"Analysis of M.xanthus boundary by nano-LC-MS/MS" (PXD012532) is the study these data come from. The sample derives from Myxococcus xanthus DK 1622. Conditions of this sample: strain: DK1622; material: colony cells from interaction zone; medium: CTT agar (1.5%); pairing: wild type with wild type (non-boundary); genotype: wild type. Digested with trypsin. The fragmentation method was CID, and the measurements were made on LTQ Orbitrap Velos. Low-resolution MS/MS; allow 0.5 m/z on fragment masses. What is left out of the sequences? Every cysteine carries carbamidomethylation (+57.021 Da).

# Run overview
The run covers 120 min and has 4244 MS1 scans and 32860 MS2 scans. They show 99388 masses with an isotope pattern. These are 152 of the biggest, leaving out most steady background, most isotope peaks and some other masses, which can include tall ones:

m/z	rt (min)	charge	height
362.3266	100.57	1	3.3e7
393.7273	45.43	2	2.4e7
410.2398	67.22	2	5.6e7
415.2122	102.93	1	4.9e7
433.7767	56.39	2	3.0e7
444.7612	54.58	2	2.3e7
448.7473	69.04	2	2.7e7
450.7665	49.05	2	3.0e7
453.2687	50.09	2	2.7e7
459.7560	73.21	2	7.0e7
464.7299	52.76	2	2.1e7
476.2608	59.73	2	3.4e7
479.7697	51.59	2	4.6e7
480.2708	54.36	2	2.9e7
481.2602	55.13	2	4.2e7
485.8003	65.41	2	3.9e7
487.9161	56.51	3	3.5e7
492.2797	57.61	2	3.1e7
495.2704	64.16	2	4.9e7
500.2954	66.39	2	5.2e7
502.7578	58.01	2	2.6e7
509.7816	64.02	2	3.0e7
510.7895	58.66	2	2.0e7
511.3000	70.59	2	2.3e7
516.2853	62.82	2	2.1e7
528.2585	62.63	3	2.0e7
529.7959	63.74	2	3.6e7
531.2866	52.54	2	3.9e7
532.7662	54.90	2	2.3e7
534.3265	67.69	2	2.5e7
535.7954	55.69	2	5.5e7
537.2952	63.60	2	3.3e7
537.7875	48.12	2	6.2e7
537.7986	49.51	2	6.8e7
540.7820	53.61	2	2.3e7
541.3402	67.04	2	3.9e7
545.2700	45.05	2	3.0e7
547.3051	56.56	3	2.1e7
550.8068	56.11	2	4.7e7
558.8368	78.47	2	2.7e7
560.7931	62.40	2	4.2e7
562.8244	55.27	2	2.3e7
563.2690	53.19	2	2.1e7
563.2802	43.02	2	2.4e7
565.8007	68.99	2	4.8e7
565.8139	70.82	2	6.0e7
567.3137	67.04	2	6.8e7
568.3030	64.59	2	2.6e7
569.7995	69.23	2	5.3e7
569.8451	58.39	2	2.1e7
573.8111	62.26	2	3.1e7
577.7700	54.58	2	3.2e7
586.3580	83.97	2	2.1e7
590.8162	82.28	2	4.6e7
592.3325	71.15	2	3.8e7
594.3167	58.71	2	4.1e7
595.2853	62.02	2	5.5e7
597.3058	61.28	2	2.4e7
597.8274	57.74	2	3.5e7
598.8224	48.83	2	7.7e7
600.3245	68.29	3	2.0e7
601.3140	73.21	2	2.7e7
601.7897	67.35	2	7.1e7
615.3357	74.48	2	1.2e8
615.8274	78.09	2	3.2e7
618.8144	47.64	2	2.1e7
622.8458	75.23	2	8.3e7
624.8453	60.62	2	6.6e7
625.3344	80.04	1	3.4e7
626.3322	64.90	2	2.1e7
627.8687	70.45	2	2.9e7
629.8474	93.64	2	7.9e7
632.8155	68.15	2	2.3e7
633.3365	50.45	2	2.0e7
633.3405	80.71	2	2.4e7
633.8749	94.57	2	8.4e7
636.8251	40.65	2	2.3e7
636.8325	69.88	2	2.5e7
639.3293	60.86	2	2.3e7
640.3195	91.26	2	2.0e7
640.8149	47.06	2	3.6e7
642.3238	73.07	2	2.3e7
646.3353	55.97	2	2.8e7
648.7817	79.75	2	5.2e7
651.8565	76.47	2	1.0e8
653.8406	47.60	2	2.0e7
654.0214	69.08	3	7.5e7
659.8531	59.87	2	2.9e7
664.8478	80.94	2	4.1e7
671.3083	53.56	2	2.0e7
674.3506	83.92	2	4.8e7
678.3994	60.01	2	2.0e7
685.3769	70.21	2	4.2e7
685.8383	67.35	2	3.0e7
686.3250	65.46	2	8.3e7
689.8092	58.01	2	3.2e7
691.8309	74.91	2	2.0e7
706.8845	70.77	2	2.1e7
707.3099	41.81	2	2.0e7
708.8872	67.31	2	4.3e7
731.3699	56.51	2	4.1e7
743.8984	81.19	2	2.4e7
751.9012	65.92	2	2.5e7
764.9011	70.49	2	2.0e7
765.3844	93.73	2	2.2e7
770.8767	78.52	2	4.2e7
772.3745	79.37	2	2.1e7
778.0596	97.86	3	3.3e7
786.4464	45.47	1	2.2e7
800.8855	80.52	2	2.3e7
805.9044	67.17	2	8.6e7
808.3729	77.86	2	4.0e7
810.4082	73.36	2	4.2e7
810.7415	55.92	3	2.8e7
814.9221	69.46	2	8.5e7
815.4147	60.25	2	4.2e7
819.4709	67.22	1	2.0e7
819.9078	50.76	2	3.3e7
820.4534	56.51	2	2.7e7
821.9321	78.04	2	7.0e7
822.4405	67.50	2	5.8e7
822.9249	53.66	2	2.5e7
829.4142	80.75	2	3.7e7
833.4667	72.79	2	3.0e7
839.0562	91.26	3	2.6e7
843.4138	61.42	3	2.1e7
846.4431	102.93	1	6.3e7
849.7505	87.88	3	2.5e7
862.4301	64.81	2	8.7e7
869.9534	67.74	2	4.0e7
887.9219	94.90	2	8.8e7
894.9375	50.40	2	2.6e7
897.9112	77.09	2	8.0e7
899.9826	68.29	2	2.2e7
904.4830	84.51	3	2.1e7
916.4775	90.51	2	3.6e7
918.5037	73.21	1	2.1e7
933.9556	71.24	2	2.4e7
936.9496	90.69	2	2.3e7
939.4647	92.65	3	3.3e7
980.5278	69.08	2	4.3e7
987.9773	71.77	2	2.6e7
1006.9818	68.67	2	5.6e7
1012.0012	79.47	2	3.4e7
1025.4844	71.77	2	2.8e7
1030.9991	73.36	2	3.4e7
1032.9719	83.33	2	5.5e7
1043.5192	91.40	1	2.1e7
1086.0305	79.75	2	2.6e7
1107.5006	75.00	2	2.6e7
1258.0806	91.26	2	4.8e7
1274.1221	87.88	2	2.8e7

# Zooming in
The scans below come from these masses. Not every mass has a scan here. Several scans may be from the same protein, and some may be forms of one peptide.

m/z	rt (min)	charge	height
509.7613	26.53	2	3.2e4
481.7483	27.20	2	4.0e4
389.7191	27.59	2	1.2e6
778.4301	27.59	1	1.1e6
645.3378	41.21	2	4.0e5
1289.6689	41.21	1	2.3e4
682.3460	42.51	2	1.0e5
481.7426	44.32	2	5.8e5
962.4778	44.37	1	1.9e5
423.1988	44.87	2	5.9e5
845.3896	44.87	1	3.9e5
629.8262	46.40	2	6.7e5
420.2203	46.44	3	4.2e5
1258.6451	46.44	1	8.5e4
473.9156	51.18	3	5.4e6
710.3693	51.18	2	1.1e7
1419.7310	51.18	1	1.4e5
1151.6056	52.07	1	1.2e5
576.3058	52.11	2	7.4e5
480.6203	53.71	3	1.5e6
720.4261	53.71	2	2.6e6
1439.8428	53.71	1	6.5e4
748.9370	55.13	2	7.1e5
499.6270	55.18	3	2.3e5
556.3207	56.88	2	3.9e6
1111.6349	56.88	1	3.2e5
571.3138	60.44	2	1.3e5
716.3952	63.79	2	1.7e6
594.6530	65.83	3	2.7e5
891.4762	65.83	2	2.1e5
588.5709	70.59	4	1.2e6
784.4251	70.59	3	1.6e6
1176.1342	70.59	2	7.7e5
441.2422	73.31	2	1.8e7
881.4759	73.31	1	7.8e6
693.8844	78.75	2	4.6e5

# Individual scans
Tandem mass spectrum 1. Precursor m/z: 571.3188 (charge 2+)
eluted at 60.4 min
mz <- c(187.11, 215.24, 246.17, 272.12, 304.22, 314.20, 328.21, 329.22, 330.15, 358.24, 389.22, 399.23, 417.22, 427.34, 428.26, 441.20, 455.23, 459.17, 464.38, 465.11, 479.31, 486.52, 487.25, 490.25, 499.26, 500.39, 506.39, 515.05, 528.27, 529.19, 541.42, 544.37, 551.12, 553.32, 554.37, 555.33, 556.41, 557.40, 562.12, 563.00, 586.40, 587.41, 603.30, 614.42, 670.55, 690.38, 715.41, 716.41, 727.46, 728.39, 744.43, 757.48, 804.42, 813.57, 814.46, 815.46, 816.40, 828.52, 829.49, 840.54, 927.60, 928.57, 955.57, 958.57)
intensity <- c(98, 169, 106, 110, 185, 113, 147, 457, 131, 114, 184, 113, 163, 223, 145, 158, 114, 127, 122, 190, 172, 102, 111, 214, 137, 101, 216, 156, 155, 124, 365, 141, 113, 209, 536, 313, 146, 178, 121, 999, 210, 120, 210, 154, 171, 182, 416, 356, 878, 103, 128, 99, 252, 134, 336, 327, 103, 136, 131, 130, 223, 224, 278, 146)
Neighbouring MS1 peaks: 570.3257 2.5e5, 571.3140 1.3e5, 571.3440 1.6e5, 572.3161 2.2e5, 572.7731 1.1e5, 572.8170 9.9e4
Candidates: {"LAELTDGIGPR": "90%"}
Assignments: 272.12 is y2 | 314.20 is b3 | 329.22 is y3 | 358.24 is y7++ | 399.23 is a4 | 427.34 is b4 | 479.31 is y9++ | 499.26 is y5 | 515.05 is y10++ | 528.27 is b5 | 614.42 is y6 | 715.41 is y7 | 813.57 is b8 | 828.52 is y8

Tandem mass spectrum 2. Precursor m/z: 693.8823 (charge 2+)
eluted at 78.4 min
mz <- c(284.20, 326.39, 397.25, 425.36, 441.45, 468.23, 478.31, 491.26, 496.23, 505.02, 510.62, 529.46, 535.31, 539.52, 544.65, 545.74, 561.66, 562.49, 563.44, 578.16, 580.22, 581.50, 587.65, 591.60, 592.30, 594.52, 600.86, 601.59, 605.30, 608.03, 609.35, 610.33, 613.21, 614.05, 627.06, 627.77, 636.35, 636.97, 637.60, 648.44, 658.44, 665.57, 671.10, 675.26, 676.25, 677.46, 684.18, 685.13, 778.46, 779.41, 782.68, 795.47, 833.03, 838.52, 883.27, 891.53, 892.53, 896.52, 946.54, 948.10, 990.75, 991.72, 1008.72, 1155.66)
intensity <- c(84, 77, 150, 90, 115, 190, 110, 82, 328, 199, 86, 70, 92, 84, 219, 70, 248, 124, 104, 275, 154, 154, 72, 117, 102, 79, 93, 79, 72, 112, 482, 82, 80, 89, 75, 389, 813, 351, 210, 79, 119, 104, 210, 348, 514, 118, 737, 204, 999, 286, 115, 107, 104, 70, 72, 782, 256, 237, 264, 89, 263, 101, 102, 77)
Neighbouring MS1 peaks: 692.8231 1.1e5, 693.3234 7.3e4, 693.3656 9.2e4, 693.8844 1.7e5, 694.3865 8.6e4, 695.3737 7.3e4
Candidates: {"APDLVLPTFQSAK": "99%"}
Assignments: 284.20 is b3 | 397.25 is b4 | 468.23 is a5 | 478.31 is b5-H2O | 496.23 is b5 | 580.22 is y5 | 609.35 is b6 | 610.33 is b6 M+1 | 658.44 is y12++ | 778.46 is y7 | 779.41 is y7 M+1 | 891.53 is y8 | 892.53 is y8 M+1

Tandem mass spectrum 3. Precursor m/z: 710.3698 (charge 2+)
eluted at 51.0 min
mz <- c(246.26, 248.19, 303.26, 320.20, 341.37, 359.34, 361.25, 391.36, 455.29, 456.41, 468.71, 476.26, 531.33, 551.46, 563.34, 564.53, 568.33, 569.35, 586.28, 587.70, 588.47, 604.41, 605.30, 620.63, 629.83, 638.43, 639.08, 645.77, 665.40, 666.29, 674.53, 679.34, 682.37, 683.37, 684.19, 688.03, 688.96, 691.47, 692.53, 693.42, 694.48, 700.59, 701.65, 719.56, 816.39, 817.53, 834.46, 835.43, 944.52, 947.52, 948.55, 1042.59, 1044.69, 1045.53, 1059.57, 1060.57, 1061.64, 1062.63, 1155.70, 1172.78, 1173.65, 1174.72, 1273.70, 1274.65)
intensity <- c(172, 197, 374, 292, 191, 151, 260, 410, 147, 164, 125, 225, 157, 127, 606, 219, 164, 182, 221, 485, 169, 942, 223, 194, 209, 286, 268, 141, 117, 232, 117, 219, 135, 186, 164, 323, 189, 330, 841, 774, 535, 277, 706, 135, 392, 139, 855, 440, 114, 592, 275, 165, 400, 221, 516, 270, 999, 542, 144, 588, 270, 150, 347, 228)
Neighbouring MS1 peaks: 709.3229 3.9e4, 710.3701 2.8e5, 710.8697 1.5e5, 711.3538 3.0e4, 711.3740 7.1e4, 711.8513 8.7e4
Candidates: {"SGTLNLDDKDITK": "99%"}
Assignments: 246.26 is b3 | 248.19 is y2 | 359.34 is b4 | 361.25 is y3 | 455.29 is b5-H2O | 476.26 is y4 | 531.33 is y9++ | 568.33 is b6-H2O | 569.35 is b6-NH3 | 604.41 is y5 | 605.30 is y5 M+1 | 638.43 is y11++ | 683.37 is b7-H2O | 701.65 is precursor-H2O++ | 719.56 is y6 | 816.39 is b8 | 817.53 is b8 M+1 | 834.46 is y7 | 835.43 is y7 M+1 | 944.52 is b9 | 947.52 is y8 | 948.55 is y8 M+1 | 1042.59 is b10-NH3 | 1059.57 is b10 | 1060.57 is b10 M+1 | 1061.64 is y9 | 1062.63 is y9 M+1 | 1155.70 is b11-NH3 | 1172.78 is b11 | 1173.65 is b11 M+1 | 1174.72 is y10 | 1273.70 is b12 | 1274.65 is b12 M+1

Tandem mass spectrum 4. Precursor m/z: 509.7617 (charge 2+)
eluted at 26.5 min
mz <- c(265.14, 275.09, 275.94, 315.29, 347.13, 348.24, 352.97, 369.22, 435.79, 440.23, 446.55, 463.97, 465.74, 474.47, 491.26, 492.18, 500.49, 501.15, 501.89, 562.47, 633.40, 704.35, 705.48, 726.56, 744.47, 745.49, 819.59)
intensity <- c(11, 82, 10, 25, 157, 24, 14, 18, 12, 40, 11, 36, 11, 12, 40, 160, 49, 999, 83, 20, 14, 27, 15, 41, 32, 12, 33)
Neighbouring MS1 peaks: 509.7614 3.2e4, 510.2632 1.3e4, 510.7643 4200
Candidates: {"QADAAATDKK": "99%"}
Assignments: 275.09 is y2 | 315.29 is b3 | 440.23 is b5-NH3 | 491.26 is y4 | 501.15 is precursor-H2O++ | 562.47 is y5 | 704.35 is y7 | 705.48 is y7 M+1 | 726.56 is b8-H2O | 744.47 is b8 | 745.49 is b8 M+1 | 819.59 is y8

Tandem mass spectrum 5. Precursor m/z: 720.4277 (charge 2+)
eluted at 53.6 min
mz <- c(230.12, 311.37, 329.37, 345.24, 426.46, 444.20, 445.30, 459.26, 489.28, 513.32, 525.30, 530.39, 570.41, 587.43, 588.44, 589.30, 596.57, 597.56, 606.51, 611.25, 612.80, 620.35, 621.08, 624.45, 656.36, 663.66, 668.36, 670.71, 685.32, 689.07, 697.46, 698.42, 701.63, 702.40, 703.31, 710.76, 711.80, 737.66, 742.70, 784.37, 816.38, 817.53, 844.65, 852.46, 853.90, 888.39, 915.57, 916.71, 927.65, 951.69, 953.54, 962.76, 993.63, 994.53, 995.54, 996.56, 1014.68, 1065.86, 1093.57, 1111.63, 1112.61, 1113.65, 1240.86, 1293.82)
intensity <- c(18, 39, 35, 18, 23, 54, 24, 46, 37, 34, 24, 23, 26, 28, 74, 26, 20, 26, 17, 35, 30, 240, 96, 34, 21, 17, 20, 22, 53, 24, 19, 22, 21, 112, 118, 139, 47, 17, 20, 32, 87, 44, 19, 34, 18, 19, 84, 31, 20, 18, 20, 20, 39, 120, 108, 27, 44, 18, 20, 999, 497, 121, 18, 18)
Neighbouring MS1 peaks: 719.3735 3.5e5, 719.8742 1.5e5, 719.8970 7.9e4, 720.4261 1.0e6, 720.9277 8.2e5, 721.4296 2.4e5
Candidates: {"VTKPVVLDVTGPSK": "99%"}
Assignments: 311.37 is b3-H2O | 329.37 is b3 | 426.46 is b4 | 489.28 is y5 | 525.30 is b5 | 570.41 is y6-H2O | 588.44 is y6 | 589.30 is y6 M+1 | 596.57 is a6 | 620.35 is y12++ | 624.45 is b6 | 685.32 is y7-H2O | 703.31 is y7 | 816.38 is y8 | 817.53 is y8 M+1 | 852.46 is b8 | 915.57 is y9 | 916.71 is y9 M+1 | 951.69 is b9 | 1014.68 is y10 | 1093.57 is y11-H2O | 1111.63 is y11 | 1112.61 is y11 M+1 | 1293.82 is b13

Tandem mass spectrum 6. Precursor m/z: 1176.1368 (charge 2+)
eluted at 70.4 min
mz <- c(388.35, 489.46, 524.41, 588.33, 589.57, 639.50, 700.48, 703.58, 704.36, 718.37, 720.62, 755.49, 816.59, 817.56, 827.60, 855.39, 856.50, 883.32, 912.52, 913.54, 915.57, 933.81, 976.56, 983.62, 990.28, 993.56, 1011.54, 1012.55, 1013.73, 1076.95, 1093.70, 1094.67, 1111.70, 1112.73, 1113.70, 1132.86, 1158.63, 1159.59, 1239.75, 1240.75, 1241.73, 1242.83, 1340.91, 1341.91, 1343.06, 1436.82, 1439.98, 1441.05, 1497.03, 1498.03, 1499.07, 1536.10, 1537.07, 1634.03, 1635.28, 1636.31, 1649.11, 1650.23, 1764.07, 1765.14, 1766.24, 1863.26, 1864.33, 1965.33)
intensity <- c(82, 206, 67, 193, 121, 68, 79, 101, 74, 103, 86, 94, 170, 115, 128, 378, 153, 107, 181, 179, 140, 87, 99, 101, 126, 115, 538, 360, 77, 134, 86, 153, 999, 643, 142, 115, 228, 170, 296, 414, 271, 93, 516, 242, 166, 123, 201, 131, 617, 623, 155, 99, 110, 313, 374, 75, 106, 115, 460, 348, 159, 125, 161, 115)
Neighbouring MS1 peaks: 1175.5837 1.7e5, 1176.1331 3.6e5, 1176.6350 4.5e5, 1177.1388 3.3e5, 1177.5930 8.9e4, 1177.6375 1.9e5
Against scan 5, the neutral mass is about 911.42 Da heavier. Recurring here: that scan's y5, y6, y7, y8, y9 and y11. Moved by the same mass: scan 5's b3 to 1240.75 (b12 here), b5 to 1436.82 (b14 here), b8 to 1764.07 (b17 here), b9 to 1863.26 (b18 here).
Candidates: {"VTGDLTMHGVTKPVVLDVTGPSK": "99%"}
Assignments: 388.35 is y4 | 489.46 is y5 | 588.33 is y6 | 700.48 is b7-H2O | 703.58 is y7 | 718.37 is b7 | 720.62 is y14++ | 816.59 is y8 | 817.56 is y8 M+1 | 827.60 is a8 | 855.39 is b8 | 856.50 is b8 M+1 | 883.32 is y17++ | 912.52 is b9 | 915.57 is y9 | 933.81 is y18++ | 983.62 is a10 | 990.28 is y19++ | 993.56 is b10-H2O | 1011.54 is b10 | 1012.55 is b10 M+1 | 1093.70 is y11-H2O | 1094.67 is b11-H2O | 1111.70 is y11 | 1239.75 is y12 | 1240.75 is b12 | 1241.73 is b12 M+1 | 1340.91 is y13 | 1341.91 is y13 M+1 | 1436.82 is b14 | 1439.98 is y14 | 1441.05 is y14 M+1 | 1497.03 is y15 | 1498.03 is y15 M+1 | 1634.03 is y16 | 1649.11 is b16 | 1650.23 is b16 M+1 | 1764.07 is b17 | 1863.26 is b18 | 1864.33 is b18 M+1

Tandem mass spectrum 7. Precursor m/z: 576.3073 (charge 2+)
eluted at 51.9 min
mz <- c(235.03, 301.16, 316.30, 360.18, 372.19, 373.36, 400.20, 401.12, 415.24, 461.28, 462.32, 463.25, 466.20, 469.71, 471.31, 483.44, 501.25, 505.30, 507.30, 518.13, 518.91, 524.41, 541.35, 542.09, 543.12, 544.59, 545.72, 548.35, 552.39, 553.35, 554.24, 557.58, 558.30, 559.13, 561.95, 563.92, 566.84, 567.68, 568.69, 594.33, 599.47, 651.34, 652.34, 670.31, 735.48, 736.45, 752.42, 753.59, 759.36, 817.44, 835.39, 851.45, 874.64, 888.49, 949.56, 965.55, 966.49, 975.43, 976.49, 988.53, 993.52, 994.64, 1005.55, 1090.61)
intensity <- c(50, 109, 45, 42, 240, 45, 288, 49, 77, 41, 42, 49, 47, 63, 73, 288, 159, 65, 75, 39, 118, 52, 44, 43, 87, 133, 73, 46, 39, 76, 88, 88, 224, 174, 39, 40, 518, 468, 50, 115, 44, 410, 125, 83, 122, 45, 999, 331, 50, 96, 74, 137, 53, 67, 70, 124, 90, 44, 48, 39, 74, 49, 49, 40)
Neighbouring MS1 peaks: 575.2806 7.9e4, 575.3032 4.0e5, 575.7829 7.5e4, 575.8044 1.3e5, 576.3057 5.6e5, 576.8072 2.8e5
Candidates: {"VSNVTGSFNVK": "99%"}
Assignments: 301.16 is b3 | 360.18 is y3 | 372.19 is a4 | 400.20 is b4 | 401.12 is b4 M+1 | 483.44 is y9++ | 501.25 is b5 | 507.30 is y4 | 541.35 is b6-NH3 | 558.30 is b6 | 566.84 is precursor-H2O++ | 594.33 is y5 | 651.34 is y6 | 652.34 is y6 M+1 | 752.42 is y7 | 753.59 is y7 M+1 | 851.45 is y8 | 888.49 is b9-H2O | 965.55 is y9 | 966.49 is y9 M+1 | 988.53 is b10-NH3 | 1005.55 is b10

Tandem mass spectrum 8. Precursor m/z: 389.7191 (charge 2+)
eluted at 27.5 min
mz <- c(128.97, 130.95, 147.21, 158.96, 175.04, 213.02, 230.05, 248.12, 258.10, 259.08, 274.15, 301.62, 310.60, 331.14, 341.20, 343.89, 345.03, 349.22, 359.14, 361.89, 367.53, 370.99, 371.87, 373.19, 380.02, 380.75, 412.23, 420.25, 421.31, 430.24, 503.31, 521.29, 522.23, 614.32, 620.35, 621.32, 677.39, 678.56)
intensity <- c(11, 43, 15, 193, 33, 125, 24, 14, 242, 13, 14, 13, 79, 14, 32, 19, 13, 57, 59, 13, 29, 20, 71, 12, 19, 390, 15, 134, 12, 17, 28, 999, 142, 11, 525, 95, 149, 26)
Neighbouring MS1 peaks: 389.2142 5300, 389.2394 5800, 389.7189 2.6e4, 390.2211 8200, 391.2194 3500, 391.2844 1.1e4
Candidates: {"TGVTATTK": "99%"}
Assignments: 130.95 is a2 | 158.96 is b2 | 248.12 is y2 | 258.10 is b3 | 310.60 is y6++ | 341.20 is b4-H2O | 349.22 is y3 | 359.14 is b4 | 380.75 is precursor-H2O++ | 420.25 is y4 | 421.31 is y4 M+1 | 430.24 is b5 | 521.29 is y5 | 522.23 is y5 M+1 | 620.35 is y6 | 621.32 is y6 M+1 | 677.39 is y7 | 678.56 is y7 M+1

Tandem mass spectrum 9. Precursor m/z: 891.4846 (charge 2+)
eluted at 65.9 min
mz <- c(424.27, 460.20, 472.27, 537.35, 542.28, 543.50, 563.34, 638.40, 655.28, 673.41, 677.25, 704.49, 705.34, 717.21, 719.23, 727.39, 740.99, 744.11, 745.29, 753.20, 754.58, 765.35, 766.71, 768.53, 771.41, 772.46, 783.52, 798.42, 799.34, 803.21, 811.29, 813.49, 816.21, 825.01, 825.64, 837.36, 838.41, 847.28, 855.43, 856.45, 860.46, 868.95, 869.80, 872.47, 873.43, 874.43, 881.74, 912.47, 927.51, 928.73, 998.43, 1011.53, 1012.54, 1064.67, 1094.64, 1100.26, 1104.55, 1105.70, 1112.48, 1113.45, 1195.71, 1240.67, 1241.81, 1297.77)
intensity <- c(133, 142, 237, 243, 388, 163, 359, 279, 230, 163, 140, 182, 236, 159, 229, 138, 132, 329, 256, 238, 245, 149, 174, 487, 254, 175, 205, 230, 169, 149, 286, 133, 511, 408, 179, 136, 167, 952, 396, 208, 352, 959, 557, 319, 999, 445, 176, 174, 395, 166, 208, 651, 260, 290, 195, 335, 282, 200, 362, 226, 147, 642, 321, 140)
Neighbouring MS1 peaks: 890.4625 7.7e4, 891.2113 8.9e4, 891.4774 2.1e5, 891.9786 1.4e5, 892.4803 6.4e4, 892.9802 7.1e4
Compared with scan 6, the neutral mass is about 569.30 Da lighter. Shared peaks include that scan's b8, b9, b10 and b12. Moved by the same mass: that scan's y11 to 542.28 (y5 here), y13 to 771.41 (y7 here), y15 to 927.51 (y9 here), y16 to 1064.67 (y10 here).
Candidates: {"VTGDLTMHGVTKPVVLD": "99%"}
Assignments: 542.28 is y5 | 768.53 is b15++ | 771.41 is y7 | 825.01 is b16++ | 837.36 is b8-H2O | 855.43 is b8 | 856.45 is b8 M+1 | 912.47 is b9 | 927.51 is y9 | 1011.53 is b10 | 1012.54 is b10 M+1 | 1064.67 is y10 | 1094.64 is b11-H2O | 1112.48 is b11 | 1113.45 is b11 M+1 | 1195.71 is y11 | 1240.67 is b12 | 1241.81 is b12 M+1

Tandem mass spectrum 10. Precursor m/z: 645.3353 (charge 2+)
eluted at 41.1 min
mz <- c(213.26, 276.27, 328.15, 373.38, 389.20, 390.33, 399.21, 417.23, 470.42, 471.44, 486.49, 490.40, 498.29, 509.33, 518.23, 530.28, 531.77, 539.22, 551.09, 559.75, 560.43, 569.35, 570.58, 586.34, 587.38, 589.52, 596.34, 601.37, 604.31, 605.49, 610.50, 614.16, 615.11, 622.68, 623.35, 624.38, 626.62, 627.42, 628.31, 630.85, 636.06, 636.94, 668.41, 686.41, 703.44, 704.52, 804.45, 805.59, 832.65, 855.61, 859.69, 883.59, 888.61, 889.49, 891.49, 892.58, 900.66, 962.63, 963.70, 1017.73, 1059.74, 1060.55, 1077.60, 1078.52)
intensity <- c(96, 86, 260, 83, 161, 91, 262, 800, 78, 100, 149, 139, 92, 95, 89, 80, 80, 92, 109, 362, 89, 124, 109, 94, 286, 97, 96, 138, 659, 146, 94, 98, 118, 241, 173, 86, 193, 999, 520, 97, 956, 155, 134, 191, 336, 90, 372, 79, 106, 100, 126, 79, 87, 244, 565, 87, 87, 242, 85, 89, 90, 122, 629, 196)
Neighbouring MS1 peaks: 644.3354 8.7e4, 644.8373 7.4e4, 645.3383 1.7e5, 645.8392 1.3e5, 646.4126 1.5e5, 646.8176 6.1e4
Candidates: {"VLDASTVNTGNAK": "99%"}
Assignments: 213.26 is b2 | 328.15 is b3 | 389.20 is y4 | 399.21 is b4 | 490.40 is y5 | 569.35 is b6-H2O | 586.34 is y6-H2O | 587.38 is b6 | 604.31 is y6 | 605.49 is y6 M+1 | 636.06 is precursor-H2O++ | 668.41 is b7-H2O | 686.41 is b7 | 703.44 is y7 | 704.52 is y7 M+1 | 804.45 is y8 | 805.59 is y8 M+1 | 883.59 is b9-H2O | 891.49 is y9 | 892.58 is y9 M+1 | 962.63 is y10 | 963.70 is y10 M+1 | 1060.55 is y11-NH3 | 1077.60 is y11 | 1078.52 is y11 M+1

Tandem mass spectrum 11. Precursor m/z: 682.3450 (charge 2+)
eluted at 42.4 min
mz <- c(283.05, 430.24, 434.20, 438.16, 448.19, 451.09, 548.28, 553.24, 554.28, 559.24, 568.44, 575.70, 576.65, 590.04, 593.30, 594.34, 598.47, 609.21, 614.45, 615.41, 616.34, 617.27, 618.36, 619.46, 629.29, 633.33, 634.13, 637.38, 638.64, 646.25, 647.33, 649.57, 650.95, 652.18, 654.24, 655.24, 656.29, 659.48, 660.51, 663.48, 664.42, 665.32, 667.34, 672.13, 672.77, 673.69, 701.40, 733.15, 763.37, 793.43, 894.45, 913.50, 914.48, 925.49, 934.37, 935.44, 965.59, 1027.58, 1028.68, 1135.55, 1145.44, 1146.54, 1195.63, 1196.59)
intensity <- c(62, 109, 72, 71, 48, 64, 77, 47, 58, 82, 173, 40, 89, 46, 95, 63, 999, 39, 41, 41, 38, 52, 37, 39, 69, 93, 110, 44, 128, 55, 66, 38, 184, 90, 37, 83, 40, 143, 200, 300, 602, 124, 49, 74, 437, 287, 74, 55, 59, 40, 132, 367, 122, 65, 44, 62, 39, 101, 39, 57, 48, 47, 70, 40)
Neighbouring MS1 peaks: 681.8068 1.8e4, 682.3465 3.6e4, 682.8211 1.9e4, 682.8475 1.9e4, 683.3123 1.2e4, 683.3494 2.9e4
Candidates: {"PAPANPDSPALGEK": "99%"}
Assignments: 434.20 is b5-NH3 | 548.28 is b6 | 598.47 is y12++ | 614.45 is y6 | 634.13 is y13++ | 646.25 is b7-NH3 | 663.48 is b7 | 701.40 is y7 | 913.50 is y9 | 914.48 is y9 M+1 | 1027.58 is y10 | 1028.68 is y10 M+1 | 1195.63 is y12 | 1196.59 is y12 M+1

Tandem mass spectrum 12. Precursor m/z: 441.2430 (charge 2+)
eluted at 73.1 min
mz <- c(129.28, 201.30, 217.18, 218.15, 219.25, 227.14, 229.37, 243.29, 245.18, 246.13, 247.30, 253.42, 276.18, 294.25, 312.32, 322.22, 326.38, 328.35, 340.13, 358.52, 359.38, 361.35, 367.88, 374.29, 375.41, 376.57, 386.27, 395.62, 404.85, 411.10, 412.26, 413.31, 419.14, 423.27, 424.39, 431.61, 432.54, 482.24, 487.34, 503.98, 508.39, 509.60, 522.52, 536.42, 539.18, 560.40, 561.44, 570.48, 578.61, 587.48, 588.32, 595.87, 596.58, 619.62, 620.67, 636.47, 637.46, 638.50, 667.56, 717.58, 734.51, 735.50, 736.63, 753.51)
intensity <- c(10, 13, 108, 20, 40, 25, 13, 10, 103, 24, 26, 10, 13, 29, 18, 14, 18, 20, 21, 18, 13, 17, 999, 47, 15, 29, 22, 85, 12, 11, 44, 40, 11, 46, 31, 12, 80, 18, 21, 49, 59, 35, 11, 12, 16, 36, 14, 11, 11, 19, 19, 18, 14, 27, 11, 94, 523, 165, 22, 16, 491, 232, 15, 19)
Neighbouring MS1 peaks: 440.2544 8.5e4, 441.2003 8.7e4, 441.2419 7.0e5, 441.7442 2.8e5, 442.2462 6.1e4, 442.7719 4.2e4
Candidates: {"FPEITFK": "99%"}
Assignments: 217.18 is a2 | 227.14 is b2-H2O | 245.18 is b2 | 294.25 is y2 | 367.88 is y6++ | 374.29 is b3 | 375.41 is b3 M+1 | 432.54 is precursor-H2O++ | 487.34 is b4 | 508.39 is y4 | 560.40 is a5 | 637.46 is y5 | 638.50 is y5 M+1 | 734.51 is y6 | 735.50 is b6 | 736.63 is b6 M+1

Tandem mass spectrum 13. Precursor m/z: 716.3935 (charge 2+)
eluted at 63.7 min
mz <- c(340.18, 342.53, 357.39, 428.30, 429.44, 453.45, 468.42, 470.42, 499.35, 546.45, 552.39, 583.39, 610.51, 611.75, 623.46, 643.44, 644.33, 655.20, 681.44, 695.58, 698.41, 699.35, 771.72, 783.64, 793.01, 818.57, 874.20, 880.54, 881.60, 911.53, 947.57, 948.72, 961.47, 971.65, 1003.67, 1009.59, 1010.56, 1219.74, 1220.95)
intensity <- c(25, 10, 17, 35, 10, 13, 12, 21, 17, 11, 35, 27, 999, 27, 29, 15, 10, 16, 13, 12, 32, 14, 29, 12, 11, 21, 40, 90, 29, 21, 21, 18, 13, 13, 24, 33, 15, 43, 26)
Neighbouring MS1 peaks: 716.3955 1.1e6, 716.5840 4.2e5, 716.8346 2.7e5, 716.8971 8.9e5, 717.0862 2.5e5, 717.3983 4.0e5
Candidates: {"LVPIEPDEAPVPR": "90%"}
Assignments: 552.39 is b5 | 610.51 is y11++ | 880.54 is y8 | 881.60 is y8 M+1 | 947.57 is b9-NH3 | 1009.59 is y9 | 1010.56 is y9 M+1 | 1219.74 is y11

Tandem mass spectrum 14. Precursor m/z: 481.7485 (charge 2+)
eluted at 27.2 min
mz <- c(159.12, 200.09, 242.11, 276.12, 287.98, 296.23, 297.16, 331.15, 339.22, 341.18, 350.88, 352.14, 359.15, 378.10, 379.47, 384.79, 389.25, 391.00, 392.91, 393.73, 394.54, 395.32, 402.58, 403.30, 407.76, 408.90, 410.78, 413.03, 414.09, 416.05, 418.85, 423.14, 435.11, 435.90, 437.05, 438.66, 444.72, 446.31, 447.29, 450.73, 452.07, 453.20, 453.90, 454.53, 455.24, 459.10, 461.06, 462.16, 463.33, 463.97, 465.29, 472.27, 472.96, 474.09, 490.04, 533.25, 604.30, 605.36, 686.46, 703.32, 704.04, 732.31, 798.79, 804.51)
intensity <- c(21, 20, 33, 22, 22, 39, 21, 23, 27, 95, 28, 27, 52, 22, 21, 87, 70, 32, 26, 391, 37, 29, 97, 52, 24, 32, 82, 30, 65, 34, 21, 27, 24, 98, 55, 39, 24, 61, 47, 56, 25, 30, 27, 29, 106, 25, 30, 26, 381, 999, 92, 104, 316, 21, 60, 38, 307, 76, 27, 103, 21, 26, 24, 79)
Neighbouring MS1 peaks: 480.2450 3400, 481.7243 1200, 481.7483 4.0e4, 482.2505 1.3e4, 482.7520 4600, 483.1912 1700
Relative to scan 10, this peptide measures about 327.17 Da lighter. Shared peaks include that scan's y4, y6, y7 and y8. Shifted by that mass: scan 10's b7 to 359.15 (b4 here).
Candidates: {"ASTVNTGNAK": "99%"}
Assignments: 159.12 is b2 | 200.09 is y2-H2O | 242.11 is b3-H2O | 331.15 is a4 | 341.18 is b4-H2O | 359.15 is b4 | 389.25 is y4 | 393.73 is y8-H2O++ | 402.58 is y8++ | 455.24 is b5-H2O | 472.27 is y5-H2O | 472.96 is precursor-H2O++ | 604.30 is y6 | 605.36 is y6 M+1 | 703.32 is y7 | 804.51 is y8

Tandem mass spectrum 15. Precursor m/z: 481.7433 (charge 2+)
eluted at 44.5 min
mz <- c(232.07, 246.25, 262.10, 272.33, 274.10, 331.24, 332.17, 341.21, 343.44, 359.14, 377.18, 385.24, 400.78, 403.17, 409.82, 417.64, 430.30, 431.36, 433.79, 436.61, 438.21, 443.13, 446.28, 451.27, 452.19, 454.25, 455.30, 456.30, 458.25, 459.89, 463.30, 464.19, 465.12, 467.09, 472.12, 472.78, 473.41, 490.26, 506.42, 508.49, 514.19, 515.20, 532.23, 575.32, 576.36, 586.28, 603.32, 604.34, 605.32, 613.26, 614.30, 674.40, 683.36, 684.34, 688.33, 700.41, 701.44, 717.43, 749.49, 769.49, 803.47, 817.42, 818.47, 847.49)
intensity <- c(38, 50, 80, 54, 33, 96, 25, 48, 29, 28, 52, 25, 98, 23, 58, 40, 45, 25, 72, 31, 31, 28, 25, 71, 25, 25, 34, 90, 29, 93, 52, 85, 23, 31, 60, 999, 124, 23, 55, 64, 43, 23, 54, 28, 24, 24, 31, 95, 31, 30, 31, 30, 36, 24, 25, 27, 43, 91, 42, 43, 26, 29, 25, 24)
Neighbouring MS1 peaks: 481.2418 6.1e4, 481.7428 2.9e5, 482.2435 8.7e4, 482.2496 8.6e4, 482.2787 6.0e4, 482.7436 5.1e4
Compared with scan 3, the neutral mass is about 457.25 Da lighter. Shifted by that mass: that scan's y6 to 262.10 (y2 here), y7 to 377.18 (y3 here), y8 to 490.26 (y4 here), y9 to 604.34 (y5 here), y10 to 717.43 (y6 here).
Candidates: {"SGTLNLDDK": "99%"}
Assignments: 262.10 is y2 | 331.24 is a4 | 341.21 is b4-H2O | 377.18 is y3 | 400.78 is y7-H2O++ | 455.30 is b5-H2O | 456.30 is b5-NH3 | 472.78 is precursor-H2O++ | 490.26 is y4 | 604.34 is y5 | 605.32 is y5 M+1 | 683.36 is b7-H2O | 700.41 is y6-NH3 | 701.44 is b7 | 717.43 is y6

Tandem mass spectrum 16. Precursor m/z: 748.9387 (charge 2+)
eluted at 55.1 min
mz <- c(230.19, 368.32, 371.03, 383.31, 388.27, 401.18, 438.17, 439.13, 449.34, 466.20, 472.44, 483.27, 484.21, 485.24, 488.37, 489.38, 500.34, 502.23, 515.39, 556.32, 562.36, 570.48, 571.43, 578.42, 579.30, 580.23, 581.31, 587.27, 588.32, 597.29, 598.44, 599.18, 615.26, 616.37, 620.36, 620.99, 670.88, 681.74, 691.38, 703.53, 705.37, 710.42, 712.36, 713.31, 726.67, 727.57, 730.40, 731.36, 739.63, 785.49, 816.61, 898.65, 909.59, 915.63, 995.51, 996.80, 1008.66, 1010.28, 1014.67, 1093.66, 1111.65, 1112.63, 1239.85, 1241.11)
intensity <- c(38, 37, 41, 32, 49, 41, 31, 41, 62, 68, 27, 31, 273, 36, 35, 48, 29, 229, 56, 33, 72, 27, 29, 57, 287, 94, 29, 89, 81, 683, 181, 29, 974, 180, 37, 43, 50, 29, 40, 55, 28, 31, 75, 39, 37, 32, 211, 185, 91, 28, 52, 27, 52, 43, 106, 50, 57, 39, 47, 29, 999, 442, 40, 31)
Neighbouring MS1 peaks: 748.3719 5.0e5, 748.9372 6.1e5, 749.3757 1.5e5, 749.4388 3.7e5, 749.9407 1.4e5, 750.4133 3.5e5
Compared with scan 5, the neutral mass is about 57.02 Da heavier. The peaks in common include scan 5's y5, y7, y8, y9, y10 and y11. Moved by the same mass: scan 5's b4 to 483.27 (b5 here), b8 to 909.59 (b9 here), b9 to 1008.66 (b10 here).
Candidates: {"GVTKPVVLDVTGPSK": "99%"}
Assignments: 230.19 is a3 | 368.32 is b4-H2O | 388.27 is y4 | 483.27 is b5 | 489.38 is y5 | 556.32 is y11++ | 571.43 is y6-NH3 | 670.88 is y13++ | 703.53 is y7 | 739.63 is precursor-H2O++ | 816.61 is y8 | 909.59 is b9 | 915.63 is y9 | 1008.66 is b10 | 1014.67 is y10 | 1093.66 is y11-H2O | 1111.65 is y11 | 1112.63 is y11 M+1 | 1239.85 is y12

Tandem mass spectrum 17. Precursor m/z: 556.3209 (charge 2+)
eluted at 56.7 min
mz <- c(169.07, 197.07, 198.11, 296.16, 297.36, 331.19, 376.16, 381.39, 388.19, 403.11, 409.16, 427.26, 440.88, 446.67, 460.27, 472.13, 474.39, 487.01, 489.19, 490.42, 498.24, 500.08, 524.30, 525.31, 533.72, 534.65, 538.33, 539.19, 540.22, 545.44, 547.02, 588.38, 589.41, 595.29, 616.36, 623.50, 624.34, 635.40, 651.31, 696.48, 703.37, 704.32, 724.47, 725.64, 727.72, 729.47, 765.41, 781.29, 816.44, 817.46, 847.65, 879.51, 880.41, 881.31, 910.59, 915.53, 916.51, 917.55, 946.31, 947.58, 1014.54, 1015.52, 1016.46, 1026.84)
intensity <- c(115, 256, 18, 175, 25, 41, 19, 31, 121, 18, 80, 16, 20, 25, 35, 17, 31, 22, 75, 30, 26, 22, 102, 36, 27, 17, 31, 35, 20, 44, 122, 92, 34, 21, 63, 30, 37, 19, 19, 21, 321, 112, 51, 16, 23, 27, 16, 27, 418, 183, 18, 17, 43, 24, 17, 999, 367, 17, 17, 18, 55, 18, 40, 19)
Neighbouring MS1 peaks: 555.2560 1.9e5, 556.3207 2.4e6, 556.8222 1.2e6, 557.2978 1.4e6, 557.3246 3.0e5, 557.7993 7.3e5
Relative to scan 5, the neutral mass is about 328.21 Da lighter. Shared peaks include that scan's y5, y6, y7, y8, y9 and y10. Shifted by that mass: that scan's b5 to 197.07 (b2 here), b6 to 296.16 (b3 here), b8 to 524.30 (b5 here), b9 to 623.50 (b6 here).
Candidates: {"PVVLDVTGPSK": "99%"}
Assignments: 169.07 is a2 | 197.07 is b2 | 296.16 is b3 | 331.19 is y3 | 381.39 is a4 | 388.19 is y4 | 489.19 is y5 | 524.30 is b5 | 525.31 is b5 M+1 | 547.02 is precursor-H2O++ | 588.38 is y6 | 589.41 is y6 M+1 | 623.50 is b6 | 696.48 is a7 | 703.37 is y7 | 704.32 is y7 M+1 | 724.47 is b7 | 725.64 is b7 M+1 | 781.29 is b8 | 816.44 is y8 | 817.46 is y8 M+1 | 915.53 is y9 | 916.51 is y9 M+1 | 1014.54 is y10 | 1015.52 is y10 M+1

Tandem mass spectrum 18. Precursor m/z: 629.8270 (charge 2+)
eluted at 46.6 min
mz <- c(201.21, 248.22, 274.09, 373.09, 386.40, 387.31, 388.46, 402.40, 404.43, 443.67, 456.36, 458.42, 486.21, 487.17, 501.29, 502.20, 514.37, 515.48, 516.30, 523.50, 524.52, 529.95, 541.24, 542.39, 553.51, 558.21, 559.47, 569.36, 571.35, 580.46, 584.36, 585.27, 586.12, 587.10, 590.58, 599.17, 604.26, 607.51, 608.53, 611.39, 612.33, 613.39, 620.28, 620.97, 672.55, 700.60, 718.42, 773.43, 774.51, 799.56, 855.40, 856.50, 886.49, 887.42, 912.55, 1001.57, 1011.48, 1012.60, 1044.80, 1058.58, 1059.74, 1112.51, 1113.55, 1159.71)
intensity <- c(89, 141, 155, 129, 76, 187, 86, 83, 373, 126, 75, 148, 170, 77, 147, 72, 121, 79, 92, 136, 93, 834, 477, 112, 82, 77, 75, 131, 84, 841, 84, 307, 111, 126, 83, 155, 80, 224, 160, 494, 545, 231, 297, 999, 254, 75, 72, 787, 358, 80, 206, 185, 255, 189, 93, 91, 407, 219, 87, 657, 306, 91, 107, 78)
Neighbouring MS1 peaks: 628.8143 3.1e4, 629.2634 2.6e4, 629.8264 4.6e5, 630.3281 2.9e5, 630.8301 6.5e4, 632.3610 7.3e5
Relative to scan 9, this peptide measures about 523.32 Da lighter. Recurring here: scan 9's b8, b9, b10 and b11. Shifted by that mass: that scan's y7 to 248.22 (y2 here), y9 to 404.43 (y4 here), y10 to 541.24 (y5 here).
Candidates: {"VTGDLTMHGVTK": "99%"}
Assignments: 201.21 is b2 | 248.22 is y2 | 373.09 is b4 | 386.40 is y4-H2O | 387.31 is y7++ or y4-NH3 | 404.43 is y4 | 443.67 is y8++ | 486.21 is b5 | 501.29 is y9++ | 529.95 is y10++ | 541.24 is y5 | 542.39 is y5 M+1 | 559.47 is a6 | 569.36 is b6-H2O | 580.46 is y11++ | 620.97 is precursor-H2O++ | 718.42 is b7 | 773.43 is y7 | 774.51 is y7 M+1 | 855.40 is b8 | 886.49 is y8 | 912.55 is b9 | 1001.57 is y9 | 1011.48 is b10 | 1012.60 is b10 M+1 | 1058.58 is y10 | 1059.74 is y10 M+1 | 1112.51 is b11 | 1159.71 is y11

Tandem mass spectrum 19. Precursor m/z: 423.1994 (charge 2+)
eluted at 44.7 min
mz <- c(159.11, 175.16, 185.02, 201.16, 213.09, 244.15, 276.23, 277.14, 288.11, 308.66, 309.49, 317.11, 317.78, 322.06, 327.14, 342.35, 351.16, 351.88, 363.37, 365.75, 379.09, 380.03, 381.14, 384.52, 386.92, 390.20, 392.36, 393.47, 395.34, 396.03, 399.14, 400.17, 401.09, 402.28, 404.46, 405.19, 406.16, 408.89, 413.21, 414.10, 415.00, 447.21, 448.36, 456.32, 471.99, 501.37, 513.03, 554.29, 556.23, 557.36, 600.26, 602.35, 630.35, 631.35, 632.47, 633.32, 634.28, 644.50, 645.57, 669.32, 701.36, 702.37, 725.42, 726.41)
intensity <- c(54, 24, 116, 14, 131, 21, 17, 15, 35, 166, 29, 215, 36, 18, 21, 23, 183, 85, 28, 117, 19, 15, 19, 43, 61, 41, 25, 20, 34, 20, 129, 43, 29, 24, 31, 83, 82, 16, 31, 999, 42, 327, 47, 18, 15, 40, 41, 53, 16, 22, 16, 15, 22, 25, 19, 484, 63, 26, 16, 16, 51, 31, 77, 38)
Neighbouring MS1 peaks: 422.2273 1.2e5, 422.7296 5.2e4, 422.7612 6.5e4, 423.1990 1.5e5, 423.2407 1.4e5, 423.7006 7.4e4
Candidates: {"DPWGNTR": "99%"}
Assignments: 159.11 is immonium W | 175.16 is y1 | 185.02 is a2 | 213.09 is b2 | 317.11 is y5++ | 365.75 is y6++ | 390.20 is y3 | 399.14 is b3 | 400.17 is b3 M+1 | 414.10 is precursor-H2O++ | 447.21 is y4 | 448.36 is y4 M+1 | 633.32 is y5 | 634.28 is y5 M+1

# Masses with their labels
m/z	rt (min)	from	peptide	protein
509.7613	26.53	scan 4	QADAAATDKK	YceI-like family protein (Q1D009)
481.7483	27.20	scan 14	ASTVNTGNAK	YceI-like family protein (Q1D009)
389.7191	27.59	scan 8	TGVTATTK	YceI-like family protein (Q1D009)
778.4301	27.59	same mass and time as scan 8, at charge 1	TGVTATTK	YceI-like family protein (Q1D009)
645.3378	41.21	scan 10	VLDASTVNTGNAK	YceI-like family protein (Q1D009)
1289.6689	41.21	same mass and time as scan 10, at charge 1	VLDASTVNTGNAK	YceI-like family protein (Q1D009)
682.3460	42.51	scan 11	PAPANPDSPALGEK	Peptidase M16 (A0AAF1D7Y1)
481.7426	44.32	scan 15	SGTLNLDDK	YceI-like family protein (Q1D009)
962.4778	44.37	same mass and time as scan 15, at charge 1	SGTLNLDDK	YceI-like family protein (Q1D009)
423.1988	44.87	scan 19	DPWGNTR	YceI-like family protein (Q1D009)
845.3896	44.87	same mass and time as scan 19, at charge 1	DPWGNTR	YceI-like family protein (Q1D009)
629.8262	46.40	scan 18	VTGDLTMHGVTK	YceI-like family protein (Q1D009)
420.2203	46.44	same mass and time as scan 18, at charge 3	VTGDLTMHGVTK	YceI-like family protein (Q1D009)
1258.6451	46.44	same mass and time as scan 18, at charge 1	VTGDLTMHGVTK	YceI-like family protein (Q1D009)
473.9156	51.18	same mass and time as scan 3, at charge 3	SGTLNLDDKDITK	YceI-like family protein (Q1D009)
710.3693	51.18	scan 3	SGTLNLDDKDITK	YceI-like family protein (Q1D009)
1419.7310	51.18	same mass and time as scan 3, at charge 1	SGTLNLDDKDITK	YceI-like family protein (Q1D009)
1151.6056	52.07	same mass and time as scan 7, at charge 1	VSNVTGSFNVK	YceI-like family protein (Q1D009)
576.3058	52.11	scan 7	VSNVTGSFNVK	YceI-like family protein (Q1D009)
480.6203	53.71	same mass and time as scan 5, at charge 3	VTKPVVLDVTGPSK	YceI-like family protein (Q1D009)
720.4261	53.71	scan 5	VTKPVVLDVTGPSK	YceI-like family protein (Q1D009)
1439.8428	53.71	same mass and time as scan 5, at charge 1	VTKPVVLDVTGPSK	YceI-like family protein (Q1D009)
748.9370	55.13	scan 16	GVTKPVVLDVTGPSK	YceI-like family protein (Q1D009)
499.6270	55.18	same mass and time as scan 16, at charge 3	GVTKPVVLDVTGPSK	YceI-like family protein (Q1D009)
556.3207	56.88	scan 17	PVVLDVTGPSK	YceI-like family protein (Q1D009)
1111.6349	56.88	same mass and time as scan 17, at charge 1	PVVLDVTGPSK	YceI-like family protein (Q1D009)
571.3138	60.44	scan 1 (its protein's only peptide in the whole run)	LAELTDGIGPR	Carboxypeptidase Q (Q1DG40) (rests on one peptide)
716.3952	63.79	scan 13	LVPIEPDEAPVPR	Peptidase M16 (A0AAF1D7Y1)
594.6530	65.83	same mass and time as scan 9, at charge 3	VTGDLTMHGVTKPVVLD	YceI-like family protein (Q1D009)
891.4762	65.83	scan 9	VTGDLTMHGVTKPVVLD	YceI-like family protein (Q1D009)
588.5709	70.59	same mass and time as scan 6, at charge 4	VTGDLTMHGVTKPVVLDVTGPSK	YceI-like family protein (Q1D009)
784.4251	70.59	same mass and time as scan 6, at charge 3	VTGDLTMHGVTKPVVLDVTGPSK	YceI-like family protein (Q1D009)
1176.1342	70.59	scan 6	VTGDLTMHGVTKPVVLDVTGPSK	YceI-like family protein (Q1D009)
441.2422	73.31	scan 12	FPEITFK	YceI-like family protein (Q1D009)
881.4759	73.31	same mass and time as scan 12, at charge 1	FPEITFK	YceI-like family protein (Q1D009)
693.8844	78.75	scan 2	APDLVLPTFQSAK	Peptidase M16 (A0AAF1D7Y1)

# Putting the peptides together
- Scans 2, 11 and 13: 3 peptides of Peptidase M16 (BHS09_00040, A0AAF1D7Y1). These scans cover residues 22-35, 58-70 and 490-502 of its 505 residues.
- Scans 3, 4, 5, 6, 7, 8, 9, 10, 12, 14, 15, 16, 17, 18 and 19: 15 peptides of YceI-like family protein (MXAN_5877, Q1D009). These scans cover residues 42-65, 71-83, 99-105, 119-141, 145-159 and 195-204 of its 204 residues.